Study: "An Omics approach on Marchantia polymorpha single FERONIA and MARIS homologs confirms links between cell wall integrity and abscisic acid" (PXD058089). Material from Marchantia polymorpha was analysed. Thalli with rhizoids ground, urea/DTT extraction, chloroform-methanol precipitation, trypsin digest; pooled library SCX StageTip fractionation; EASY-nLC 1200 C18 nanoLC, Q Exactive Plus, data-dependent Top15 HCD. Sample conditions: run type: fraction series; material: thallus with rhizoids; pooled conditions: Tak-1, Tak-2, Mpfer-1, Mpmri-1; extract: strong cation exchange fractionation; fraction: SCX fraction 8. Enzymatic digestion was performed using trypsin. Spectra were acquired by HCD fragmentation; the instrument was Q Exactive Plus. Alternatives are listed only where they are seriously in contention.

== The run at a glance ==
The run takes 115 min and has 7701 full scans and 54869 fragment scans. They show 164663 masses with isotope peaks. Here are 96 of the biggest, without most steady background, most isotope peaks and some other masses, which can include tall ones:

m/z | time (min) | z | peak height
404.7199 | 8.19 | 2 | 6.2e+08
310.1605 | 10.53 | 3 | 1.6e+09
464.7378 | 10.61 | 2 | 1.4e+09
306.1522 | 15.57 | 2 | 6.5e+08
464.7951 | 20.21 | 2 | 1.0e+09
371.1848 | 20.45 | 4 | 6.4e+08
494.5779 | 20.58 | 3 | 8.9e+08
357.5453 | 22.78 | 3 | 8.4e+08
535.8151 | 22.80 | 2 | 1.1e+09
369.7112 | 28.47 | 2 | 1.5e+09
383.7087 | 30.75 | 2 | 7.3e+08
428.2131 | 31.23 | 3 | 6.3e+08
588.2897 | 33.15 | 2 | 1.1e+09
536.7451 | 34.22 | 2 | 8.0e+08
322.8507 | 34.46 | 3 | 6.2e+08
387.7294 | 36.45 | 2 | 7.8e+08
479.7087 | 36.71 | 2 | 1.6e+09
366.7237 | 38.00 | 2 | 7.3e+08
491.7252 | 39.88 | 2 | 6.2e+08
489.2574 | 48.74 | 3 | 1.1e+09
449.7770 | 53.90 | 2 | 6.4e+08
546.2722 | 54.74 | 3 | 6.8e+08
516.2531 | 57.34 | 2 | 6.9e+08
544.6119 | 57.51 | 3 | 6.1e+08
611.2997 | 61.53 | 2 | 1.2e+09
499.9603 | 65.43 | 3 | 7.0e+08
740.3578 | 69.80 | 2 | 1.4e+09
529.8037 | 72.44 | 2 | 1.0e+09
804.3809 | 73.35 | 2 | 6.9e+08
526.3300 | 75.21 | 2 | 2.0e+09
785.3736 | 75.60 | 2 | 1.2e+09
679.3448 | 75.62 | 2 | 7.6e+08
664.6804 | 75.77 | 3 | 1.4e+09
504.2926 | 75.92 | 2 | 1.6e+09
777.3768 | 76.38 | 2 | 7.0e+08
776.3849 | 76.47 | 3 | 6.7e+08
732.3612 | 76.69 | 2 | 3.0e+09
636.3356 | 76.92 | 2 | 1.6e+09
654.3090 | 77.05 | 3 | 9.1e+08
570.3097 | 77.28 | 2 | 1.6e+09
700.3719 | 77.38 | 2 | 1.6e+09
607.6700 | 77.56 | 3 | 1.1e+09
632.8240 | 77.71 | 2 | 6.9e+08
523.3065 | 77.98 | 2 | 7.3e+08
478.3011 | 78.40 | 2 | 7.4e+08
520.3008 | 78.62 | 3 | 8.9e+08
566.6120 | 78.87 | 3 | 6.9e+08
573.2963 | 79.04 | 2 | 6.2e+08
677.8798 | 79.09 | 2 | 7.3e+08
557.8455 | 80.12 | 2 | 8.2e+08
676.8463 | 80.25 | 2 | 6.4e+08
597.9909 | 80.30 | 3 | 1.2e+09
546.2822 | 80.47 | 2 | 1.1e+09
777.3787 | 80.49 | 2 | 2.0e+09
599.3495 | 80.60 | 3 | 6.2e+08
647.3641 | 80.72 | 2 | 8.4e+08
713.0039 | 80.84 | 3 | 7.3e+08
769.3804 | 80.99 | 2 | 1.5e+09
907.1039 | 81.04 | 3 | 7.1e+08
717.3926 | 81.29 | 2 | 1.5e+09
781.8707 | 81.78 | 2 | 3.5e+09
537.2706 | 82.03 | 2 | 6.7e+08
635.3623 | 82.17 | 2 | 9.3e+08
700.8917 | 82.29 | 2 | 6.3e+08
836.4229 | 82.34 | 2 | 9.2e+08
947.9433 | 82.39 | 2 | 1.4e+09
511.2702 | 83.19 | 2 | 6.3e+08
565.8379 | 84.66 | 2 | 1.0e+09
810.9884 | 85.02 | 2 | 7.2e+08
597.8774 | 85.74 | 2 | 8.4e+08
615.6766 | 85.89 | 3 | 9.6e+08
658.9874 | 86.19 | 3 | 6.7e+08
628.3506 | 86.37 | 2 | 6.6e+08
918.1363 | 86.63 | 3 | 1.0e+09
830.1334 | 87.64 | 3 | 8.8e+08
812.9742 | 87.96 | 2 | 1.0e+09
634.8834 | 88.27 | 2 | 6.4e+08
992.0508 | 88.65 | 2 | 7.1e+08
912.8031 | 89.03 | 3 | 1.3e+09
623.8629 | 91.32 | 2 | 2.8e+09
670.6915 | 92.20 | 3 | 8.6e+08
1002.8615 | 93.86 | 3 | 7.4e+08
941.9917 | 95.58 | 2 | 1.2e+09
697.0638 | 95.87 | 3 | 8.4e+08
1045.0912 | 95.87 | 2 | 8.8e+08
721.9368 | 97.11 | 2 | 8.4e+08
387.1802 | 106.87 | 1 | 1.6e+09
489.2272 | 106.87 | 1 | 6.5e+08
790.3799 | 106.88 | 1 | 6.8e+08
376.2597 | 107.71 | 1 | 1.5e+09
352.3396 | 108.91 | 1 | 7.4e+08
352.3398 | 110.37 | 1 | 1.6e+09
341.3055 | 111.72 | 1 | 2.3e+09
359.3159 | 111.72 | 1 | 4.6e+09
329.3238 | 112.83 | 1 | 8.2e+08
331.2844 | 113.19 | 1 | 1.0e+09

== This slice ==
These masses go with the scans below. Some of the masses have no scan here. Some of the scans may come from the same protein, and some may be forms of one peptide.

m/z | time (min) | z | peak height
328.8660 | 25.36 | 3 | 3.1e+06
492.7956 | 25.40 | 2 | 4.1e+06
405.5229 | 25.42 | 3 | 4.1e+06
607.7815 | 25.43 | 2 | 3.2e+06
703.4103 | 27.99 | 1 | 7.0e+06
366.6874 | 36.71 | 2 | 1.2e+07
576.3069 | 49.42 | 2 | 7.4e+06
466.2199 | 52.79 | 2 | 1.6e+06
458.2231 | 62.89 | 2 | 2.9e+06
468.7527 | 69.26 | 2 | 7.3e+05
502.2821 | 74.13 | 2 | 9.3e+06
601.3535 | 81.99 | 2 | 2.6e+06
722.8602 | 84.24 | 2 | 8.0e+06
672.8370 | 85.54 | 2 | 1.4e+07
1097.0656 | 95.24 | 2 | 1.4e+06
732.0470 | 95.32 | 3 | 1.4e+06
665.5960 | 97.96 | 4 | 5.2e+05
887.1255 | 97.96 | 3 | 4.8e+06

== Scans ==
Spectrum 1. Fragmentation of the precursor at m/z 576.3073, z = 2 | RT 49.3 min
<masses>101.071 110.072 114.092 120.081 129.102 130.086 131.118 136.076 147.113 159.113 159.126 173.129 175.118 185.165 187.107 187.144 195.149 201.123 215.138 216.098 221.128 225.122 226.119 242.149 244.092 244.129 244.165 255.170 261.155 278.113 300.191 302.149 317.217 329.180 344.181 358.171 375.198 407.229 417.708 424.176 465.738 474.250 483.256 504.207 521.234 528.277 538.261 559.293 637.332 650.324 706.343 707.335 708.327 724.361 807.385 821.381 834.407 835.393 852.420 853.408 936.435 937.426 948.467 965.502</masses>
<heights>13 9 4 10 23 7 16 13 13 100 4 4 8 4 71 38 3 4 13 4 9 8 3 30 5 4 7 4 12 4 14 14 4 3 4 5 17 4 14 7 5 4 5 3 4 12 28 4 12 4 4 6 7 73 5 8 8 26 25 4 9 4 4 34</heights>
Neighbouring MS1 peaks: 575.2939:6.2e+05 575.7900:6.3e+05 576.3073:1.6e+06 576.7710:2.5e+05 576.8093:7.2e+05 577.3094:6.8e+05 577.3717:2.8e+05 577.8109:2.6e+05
Possible peptides:
1. SVLQSVYNNK 99%
Fragment assignments: a2 (159.113); y6 (724.361); b2 (187.107); y8 (965.502); LQ internal (242.149); y4 (538.261); y7-NH3 (835.393); y7 (852.420); y1-H2O (129.102); y3 (375.198); y7-H2O 2+ (417.708); b3 (300.191); imm(Y) (136.076); imm(Q) (101.071); y1 (147.113); y2 (261.155); y5 (637.332); y7-H2O (834.407); y1-NH3 (130.086); y6-NH3 (707.335); y3-NH3 (358.171); y8 2+ (483.256); y8-H2O 2+ (474.250); YN internal (278.113); QS internal (216.098); y4-NH3 (521.234); y2-NH3 (244.129); LQS internal (329.180)

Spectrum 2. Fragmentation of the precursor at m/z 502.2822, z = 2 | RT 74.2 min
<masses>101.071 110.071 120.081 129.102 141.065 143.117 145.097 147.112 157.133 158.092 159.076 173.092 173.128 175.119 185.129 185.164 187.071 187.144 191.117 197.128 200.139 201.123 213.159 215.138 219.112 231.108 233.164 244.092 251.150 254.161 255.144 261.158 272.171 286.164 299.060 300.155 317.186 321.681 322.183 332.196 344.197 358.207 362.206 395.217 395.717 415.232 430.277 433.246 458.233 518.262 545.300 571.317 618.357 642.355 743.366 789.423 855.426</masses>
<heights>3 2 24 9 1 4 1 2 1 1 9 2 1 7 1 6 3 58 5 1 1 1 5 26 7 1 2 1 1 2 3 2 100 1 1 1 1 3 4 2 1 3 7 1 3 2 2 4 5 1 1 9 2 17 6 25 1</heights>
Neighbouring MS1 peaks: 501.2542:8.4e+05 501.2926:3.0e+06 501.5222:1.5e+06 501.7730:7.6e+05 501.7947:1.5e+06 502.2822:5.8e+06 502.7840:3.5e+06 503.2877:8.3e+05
Possible peptides:
1. TLFAIADPR 99%
Fragment assignments: y2 (272.171); a2 (187.144); b2 (215.138); y7 (789.423); imm(F) (120.081); y6 (642.355); y5 (571.317); AD-CO internal (159.076); b3 (362.206); y1 (175.119); FA internal (219.112); y4 (458.233); FA-CO internal (191.117); b4 (433.246); AD internal (187.071); y2-NH3 (255.144); y6 2+ (321.681); LFA internal (332.196); b4-H2O (415.232); y2-H2O (254.161); LF-CO internal (233.164); LF internal (261.158); b2-H2O (197.128); IAD internal (300.155); AI internal (185.129); y7 2+ (395.217); y5 2+ (286.164); y1-NH3 (158.092); b3-H2O (344.197); AI-CO internal (157.133)

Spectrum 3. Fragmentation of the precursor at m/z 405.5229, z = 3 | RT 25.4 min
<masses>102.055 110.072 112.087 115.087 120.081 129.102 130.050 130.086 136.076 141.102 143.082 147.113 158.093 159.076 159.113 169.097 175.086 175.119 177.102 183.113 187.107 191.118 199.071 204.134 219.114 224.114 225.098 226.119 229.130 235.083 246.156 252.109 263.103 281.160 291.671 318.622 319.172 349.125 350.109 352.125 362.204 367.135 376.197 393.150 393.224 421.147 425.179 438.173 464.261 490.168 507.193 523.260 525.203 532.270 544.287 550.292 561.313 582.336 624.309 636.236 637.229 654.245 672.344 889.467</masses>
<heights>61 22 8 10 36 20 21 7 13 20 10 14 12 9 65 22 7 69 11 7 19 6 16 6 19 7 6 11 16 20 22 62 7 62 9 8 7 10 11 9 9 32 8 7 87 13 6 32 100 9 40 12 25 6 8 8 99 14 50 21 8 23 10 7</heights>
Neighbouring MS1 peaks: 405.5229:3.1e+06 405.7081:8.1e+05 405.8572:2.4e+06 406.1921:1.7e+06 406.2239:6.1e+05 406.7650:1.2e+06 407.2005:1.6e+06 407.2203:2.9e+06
Possible peptides:
1. NHDASEPAFAR 99%
Fragment assignments: y4 (464.261); y5 (561.313); y3 (393.224); y1 (175.119); y5 2+ (281.160); b2 (252.109); imm(E) (102.055); b5-H2O (507.193); imm(F) (120.081); b3 (367.135); b4 (438.173); b5 (525.203); b6 (654.245); imm(H) (110.072); y2 (246.156); PA internal (169.097); b6-H2O (636.236); b2-NH3 (235.083); PA-CO internal (141.102); AF internal (219.114); y2-NH3 (229.130); b4-NH3 (421.147); y1-NH3 (158.093); b3-NH3 (350.109); b3-H2O (349.125); y6-H2O (672.344); AS internal (159.076); imm(R-NH3) (112.087); y5-NH3 (544.287); b6-H2O 2+ (318.622); y3-NH3 (376.197); a2 (224.114); b5 2+ (263.103); AF-CO internal (191.118)

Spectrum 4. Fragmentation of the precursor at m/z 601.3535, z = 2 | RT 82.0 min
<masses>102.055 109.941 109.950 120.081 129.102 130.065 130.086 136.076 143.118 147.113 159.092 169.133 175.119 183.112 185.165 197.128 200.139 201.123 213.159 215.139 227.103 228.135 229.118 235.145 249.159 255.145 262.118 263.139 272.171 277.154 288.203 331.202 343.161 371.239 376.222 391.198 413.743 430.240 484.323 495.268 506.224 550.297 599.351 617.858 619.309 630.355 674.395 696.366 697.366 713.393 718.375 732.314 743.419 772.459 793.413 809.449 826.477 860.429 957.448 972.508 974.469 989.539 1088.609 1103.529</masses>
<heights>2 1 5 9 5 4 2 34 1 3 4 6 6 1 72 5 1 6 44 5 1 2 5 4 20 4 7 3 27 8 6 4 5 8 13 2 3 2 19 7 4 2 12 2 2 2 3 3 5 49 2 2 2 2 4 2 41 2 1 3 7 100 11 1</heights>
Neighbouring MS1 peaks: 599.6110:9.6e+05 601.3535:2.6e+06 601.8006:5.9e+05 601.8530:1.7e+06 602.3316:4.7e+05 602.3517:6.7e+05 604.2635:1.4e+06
Possible peptides:
1. IVYLNDLVPR 99%
Fragment assignments: y8 (989.539); a2 (185.165); y6 (713.393); b2 (213.159); y7 (826.477); imm(Y) (136.076); y2 (272.171); YL-CO internal (249.159); y4 (484.323); b3 (376.222); y5 (599.351); y9 (1088.609); y3 (371.239); YL internal (277.154); y8 2+ (495.268); VP-CO internal (169.133); y1 (175.119); VP internal (197.128); y2-NH3 (255.145); VY-CO internal (235.145); y6-NH3 (696.366); VY internal (263.139); y8-NH3 (972.508); y7 2+ (413.743); YLN internal (391.198); y7-NH3 (809.449); b6 (718.375); LN internal (228.135); LN-CO internal (200.139)
Apparently also in the isolation window: VENYFFDIR, charge 2, m/z 601.80; its peaks: b2 (229.118); y2 (288.203); b3 (343.161); b4 (506.224); y4 (550.297); y5 (697.366); y6 (860.429); y7 (974.469)

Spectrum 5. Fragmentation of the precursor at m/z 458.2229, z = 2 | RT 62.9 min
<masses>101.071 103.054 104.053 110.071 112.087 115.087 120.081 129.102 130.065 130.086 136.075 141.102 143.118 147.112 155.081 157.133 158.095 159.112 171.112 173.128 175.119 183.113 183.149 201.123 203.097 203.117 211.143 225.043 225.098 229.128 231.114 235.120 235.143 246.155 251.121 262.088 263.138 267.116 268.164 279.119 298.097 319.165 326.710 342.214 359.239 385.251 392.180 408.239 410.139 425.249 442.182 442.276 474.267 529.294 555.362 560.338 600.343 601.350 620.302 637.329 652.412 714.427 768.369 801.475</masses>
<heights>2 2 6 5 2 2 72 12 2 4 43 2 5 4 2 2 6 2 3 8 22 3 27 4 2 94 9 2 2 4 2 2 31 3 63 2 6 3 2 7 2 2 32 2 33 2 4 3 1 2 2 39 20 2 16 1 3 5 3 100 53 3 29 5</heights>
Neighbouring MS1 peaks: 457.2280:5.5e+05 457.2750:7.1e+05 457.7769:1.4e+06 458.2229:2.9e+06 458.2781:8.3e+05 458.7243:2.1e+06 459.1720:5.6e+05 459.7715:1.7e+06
Possible peptides:
1. FMYDLAR 99%
Fragment assignments: y5 (637.329); imm(F) (120.081); a2 (251.121); imm(Y) (136.075); y3 (359.239); y6 (768.369); y1 (175.119); y4 (474.267); b2 (279.119); imm(M) (104.053); YDL internal (392.180); y2-NH3 (229.128); y2 (246.155); y5-NH3 (620.302); y5 2+ (319.165); y3-NH3 (342.214); imm(R-NH3) (112.087); b3 (442.182); MYD internal (410.139)

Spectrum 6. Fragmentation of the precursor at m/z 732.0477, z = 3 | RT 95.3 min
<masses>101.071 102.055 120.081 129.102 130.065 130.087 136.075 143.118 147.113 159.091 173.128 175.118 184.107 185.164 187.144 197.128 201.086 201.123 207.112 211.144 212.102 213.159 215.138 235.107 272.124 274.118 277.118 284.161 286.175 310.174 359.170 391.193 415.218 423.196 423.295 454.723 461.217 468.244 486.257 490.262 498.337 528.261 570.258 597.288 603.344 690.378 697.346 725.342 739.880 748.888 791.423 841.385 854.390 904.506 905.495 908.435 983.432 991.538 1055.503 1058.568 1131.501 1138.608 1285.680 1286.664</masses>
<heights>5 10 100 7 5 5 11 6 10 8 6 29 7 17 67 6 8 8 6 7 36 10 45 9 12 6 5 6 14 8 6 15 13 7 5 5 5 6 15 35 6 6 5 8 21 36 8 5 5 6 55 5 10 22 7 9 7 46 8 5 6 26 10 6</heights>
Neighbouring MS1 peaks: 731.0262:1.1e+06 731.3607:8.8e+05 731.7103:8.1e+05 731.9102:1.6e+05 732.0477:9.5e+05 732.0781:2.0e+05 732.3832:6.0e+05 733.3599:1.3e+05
Possible peptides:
1. TLAEAPNPNFFSLTSIVTDR picked at isotope +1 99%
Fragment assignments: imm(F) (120.081); a2 (187.144); y7 (791.423); y9 (991.538); b2 (215.138); y6 (690.378); PN internal (212.102); y4 (490.262); y1 (175.118); y10 (1138.608); y8 (904.506); y5 (603.344); IV-CO internal (185.164); b5 (486.257); y3 (391.193); b3 (286.175); b4 (415.218); AEA internal (272.124); imm(E) (102.055); y11 (1285.680); IV internal (213.159); FS internal (235.107); AE internal (201.086); b7 (697.346); SL internal (201.123); b10 (1055.503); PNPN internal (423.196); PN-CO internal (184.107); PNF internal (359.170); y13 2+ (748.888); b2-H2O (197.128); b5-H2O (468.244); SL-CO internal (173.128); FS-CO internal (207.112); y13-H2O 2+ (739.880)

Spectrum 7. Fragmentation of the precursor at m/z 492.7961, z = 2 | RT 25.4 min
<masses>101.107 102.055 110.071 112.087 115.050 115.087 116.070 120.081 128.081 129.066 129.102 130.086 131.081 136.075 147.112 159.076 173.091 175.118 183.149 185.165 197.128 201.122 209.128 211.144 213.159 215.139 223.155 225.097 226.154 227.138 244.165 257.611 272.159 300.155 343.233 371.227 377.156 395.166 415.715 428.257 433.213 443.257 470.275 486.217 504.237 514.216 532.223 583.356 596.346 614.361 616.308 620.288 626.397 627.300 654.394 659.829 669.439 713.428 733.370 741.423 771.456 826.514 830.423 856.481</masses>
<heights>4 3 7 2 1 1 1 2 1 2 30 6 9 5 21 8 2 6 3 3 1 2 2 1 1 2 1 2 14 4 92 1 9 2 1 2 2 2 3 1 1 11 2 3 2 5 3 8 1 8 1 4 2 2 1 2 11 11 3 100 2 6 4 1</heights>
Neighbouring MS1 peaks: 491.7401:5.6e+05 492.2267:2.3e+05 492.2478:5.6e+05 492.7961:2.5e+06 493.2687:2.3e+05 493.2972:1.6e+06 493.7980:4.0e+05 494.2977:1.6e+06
Possible peptides:
1. SALVVRDPK 99%
Fragment assignments: b7 (741.423); y2 (244.165); y1-H2O (129.102); y1 (147.112); y2-H2O (226.154); y6 (713.428); a2 (131.081); b3 (272.159); b2 (159.076); y5 (614.361); y7 (826.514); y1-NH3 (130.086); imm(K) (101.107); y2-NH3 (227.138); LV-CO internal (185.165); b4 (371.227); VVRD internal (470.275); b6 (626.397); imm(R-NH3) (112.087); LV internal (213.159); a4 (343.233); y5-H2O (596.346)

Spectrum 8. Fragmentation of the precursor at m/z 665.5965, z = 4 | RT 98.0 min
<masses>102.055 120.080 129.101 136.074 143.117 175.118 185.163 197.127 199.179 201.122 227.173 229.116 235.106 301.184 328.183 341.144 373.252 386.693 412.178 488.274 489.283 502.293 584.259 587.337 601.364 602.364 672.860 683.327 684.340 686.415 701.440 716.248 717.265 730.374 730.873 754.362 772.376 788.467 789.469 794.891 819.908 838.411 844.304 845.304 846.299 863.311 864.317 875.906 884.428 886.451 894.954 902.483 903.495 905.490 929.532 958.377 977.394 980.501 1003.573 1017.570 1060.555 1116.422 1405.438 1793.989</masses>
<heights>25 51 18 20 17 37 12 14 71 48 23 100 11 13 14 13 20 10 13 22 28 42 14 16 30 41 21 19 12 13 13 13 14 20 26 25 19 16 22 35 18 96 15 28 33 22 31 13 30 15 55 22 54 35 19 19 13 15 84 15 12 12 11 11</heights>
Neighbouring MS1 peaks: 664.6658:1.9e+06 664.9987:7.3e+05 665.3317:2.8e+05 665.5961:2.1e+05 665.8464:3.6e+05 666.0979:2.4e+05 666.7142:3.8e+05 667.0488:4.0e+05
Possible peptides:
1. EGTAAATVAVLSEDMNAVDKVVELAR 90%
Fragment assignments: y15 2+ (838.411); y16 2+ (894.954); y1 (175.118); y14 2+ (794.891); y13 2+ M+1 (730.873); b9-H2O (754.362); a1 (102.055); y4 (488.274); y12 2+ (672.860); y13 2+ (730.374); y8 (929.532); b9 (772.376); b8-H2O (683.327); y5 (587.337); y16-NH3 2+ (886.451); b7-H2O (584.259); VVE internal (328.183); b4-H2O (341.144); y6 (686.415); b5-H2O (412.178)

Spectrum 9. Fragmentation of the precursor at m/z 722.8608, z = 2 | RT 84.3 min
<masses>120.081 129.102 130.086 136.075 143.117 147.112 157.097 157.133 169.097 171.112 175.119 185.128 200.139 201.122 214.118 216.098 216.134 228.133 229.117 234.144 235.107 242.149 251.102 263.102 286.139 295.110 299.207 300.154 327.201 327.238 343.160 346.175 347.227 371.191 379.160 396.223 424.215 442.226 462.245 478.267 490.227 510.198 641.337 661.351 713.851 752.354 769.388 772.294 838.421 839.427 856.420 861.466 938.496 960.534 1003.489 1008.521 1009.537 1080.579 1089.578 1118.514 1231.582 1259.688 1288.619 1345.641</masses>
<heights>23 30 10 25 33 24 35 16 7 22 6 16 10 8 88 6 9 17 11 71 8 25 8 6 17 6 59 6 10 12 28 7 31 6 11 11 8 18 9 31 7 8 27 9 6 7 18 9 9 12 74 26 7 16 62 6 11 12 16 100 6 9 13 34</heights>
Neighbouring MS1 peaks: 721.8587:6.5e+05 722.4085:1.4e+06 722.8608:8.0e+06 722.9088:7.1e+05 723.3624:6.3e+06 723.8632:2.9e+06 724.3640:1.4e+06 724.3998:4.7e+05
Possible peptides:
1. VGGLDFSQYMISK 99%
Fragment assignments: y9 (1118.514); b3 (214.118); y7 (856.420); y2 (234.144); y8 (1003.489); a4 (299.207); b2 (157.097); y12 (1345.641); GL-CO internal (143.117); y3 (347.227); y4 (478.267); a2 (129.102); GGLD internal (343.160); y5 (641.337); imm(Y) (136.075); y1 (147.112); imm(F) (120.081); GL internal (171.112); y6 (769.388); b5 (442.226); GLD internal (286.139); GGL internal (228.133); y11 (1288.619); SQY internal (379.160); LD internal (229.117); b4 (327.201); y1-NH3 (130.086); y2-H2O (216.134); FS internal (235.107); b5-H2O (424.215); SQYM internal (510.198); IS internal (201.122); SQ internal (216.098); YM internal (295.110); DF internal (263.102); precursor-H2O 2+ (713.851)
Apparently also in the isolation window: LAGLEVSLAQLSDK, charge 2, m/z 722.41; its peaks: b2 (185.128); b3 (242.149); y6 (661.351); y8 (861.466); y9 (960.534); y10 (1089.578); y12 (1259.688)

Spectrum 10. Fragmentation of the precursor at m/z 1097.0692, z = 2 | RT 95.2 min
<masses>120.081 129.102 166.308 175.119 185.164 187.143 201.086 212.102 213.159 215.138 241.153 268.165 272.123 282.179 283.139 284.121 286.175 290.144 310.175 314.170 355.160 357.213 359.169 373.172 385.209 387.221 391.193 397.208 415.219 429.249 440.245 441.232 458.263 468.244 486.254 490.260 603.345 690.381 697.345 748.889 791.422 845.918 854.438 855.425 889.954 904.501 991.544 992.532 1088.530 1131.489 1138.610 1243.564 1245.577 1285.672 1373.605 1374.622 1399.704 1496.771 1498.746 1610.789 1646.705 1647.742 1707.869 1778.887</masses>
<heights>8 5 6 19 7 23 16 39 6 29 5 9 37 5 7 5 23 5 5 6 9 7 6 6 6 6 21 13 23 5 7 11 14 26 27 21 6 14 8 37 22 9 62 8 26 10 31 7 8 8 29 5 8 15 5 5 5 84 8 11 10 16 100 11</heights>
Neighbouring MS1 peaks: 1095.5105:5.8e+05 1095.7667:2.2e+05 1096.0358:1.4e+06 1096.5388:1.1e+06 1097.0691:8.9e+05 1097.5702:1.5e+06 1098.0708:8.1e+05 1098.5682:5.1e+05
Possible peptides:
1. TLAEAPNPNFFSLTSIVTDR 90%
Fragment assignments: y15 (1707.869); y13 (1496.771); y15 2+ (854.438); PN internal (212.102); y13 2+ (748.889); AEA internal (272.123); y9 (991.544); y10 (1138.610); b2 (215.138); b5 (486.254); y16 2+ (889.954); b5-H2O (468.244); a2 (187.143); b3 (286.175); b4 (415.219); y7 (791.422); y4 (490.260); y3 (391.193); y1 (175.119); AE internal (201.086); y11 (1285.672); y6 (690.381); a5 (458.263); b4-H2O (397.208); y16 (1778.887); y8 (904.501); y15-NH3 2+ (845.918); b3-H2O (268.165); imm(F) (120.081); b7 (697.345); IV-CO internal (185.164); APN internal (283.139); LAE internal (314.170); PNF internal (359.169); a4 (387.221); IV internal (213.159); y5 (603.345); LAEA internal (385.209); y2 (290.144); y12 (1399.704)

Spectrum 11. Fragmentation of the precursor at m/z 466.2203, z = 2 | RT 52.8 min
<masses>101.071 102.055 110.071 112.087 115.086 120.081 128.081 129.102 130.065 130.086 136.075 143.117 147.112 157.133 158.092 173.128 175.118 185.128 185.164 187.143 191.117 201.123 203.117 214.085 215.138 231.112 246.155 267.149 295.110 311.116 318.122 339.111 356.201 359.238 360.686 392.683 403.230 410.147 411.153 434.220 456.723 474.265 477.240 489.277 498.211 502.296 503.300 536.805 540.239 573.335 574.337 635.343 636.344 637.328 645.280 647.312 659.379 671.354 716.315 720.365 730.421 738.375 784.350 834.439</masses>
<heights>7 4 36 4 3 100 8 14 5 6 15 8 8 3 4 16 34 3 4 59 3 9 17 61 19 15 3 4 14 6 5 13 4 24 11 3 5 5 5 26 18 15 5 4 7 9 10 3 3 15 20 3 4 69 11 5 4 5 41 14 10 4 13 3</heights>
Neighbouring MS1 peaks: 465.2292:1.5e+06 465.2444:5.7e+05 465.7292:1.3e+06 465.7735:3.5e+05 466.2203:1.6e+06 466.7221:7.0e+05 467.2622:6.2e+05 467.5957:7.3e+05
Against scan 5, the neutral mass is about 15.99 Da heavier. The peaks in common include scan 5's y1, y2, y3, y4 and y5. Moved by the same mass: scan 5's b2 to 295.110.
Possible peptides:
1. FM(ox)YDLAR 99%
Fragment assignments: imm(F) (120.081); y5 (637.328); y1 (175.118); precursor-CH4SO 2+ (434.220); y3 (359.238); y4 (474.265); b2-CH4SO (231.112); imm(Y) (136.075); y6-CH4SO (720.365); b2 (295.110); y6-CH4SO 2+ (360.686); y1-NH3 (158.092); imm(R-NH3) (112.087); y2 (246.155); y6 2+ (392.683)

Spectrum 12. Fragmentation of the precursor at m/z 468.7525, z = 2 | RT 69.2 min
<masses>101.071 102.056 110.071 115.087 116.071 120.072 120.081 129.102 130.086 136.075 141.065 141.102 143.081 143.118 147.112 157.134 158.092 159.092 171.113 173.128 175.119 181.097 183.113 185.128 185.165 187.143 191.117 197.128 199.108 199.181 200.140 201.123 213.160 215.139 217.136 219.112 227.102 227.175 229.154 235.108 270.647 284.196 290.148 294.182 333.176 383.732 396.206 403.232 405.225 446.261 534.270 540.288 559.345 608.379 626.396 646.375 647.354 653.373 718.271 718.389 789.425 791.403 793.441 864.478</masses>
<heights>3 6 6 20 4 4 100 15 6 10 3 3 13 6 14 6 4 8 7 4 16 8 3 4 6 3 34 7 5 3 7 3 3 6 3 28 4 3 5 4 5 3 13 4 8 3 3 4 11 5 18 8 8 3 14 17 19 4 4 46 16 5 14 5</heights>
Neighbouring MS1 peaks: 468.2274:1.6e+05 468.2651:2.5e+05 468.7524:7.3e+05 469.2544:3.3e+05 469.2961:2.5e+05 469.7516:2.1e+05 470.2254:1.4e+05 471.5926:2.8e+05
Possible peptides:
1. FAALEVMR 99%
Fragment assignments: imm(F) (120.081); y6 (718.389); a2 (191.117); b2 (219.112); AA-CO internal (115.087); y5 (647.354); y4 (534.270); y7 (789.425); y1 (175.119); b3 (290.148); AA internal (143.081); y3 (405.225); AL-CO internal (157.134); imm(E) (102.056); AL internal (185.128); y1-NH3 (158.092); b4 (403.232)

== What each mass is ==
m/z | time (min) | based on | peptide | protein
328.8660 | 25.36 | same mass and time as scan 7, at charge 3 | SALVVRDPK | Fungal lipase-type domain-containing protein (A0A176W5C4)
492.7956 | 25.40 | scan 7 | SALVVRDPK | Fungal lipase-type domain-containing protein (A0A176W5C4)
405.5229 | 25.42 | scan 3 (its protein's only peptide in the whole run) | NHDASEPAFAR | histone deacetylase (A0A176WL65) (rests on one peptide)
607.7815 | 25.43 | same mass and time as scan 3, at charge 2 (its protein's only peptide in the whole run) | NHDASEPAFAR | histone deacetylase (A0A176WL65) (rests on one peptide)
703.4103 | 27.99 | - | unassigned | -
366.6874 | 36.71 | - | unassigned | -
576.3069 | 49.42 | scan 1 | SVLQSVYNNK | AB hydrolase-1 domain-containing protein (A0AAF6BYC5)
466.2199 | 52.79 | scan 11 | FM(ox)YDLAR | Fungal lipase-type domain-containing protein (A0A176W5C4)
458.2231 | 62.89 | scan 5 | FMYDLAR | Fungal lipase-type domain-containing protein (A0A176W5C4)
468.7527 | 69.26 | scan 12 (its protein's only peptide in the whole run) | FAALEVMR | Molybdopterin synthase sulfur carrier subunit (A0A176W0M6) (rests on one peptide)
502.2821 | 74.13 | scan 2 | TLFAIADPR | Fungal lipase-type domain-containing protein (A0A176W5C4)
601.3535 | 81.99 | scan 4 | IVYLNDLVPR | Fungal lipase-type domain-containing protein (A0A176W5C4)
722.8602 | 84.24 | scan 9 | VGGLDFSQYMISK | Fungal lipase-type domain-containing protein (A0A176W5C4)
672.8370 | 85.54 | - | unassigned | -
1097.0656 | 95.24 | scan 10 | TLAEAPNPNFFSLTSIVTDR | Fungal lipase-type domain-containing protein (A0A176W5C4)
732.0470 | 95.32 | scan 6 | TLAEAPNPNFFSLTSIVTDR picked at isotope +1 | Fungal lipase-type domain-containing protein (A0A176W5C4)
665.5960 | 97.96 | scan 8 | EGTAAATVAVLSEDMNAVDKVVELAR | AB hydrolase-1 domain-containing protein (A0AAF6BYC5)
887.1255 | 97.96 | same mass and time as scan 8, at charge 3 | EGTAAATVAVLSEDMNAVDKVVELAR | AB hydrolase-1 domain-containing protein (A0AAF6BYC5)

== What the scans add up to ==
- Scans 1 and 8: 2 peptides of AB hydrolase-1 domain-containing protein (Mp_7g11220, A0AAF6BYC5). These scans cover residues 108-133 and 329-338 of its 449 residues.
- Scans 2, 4, 5, 6, 7, 9, 10 and 11: 6 peptides of Fungal lipase-type domain-containing protein (AXG93_4492s1210, A0A176W5C4). These scans cover residues 26-32, 110-118, 124-132, 369-381, 390-399 and 466-485 of its 573 residues.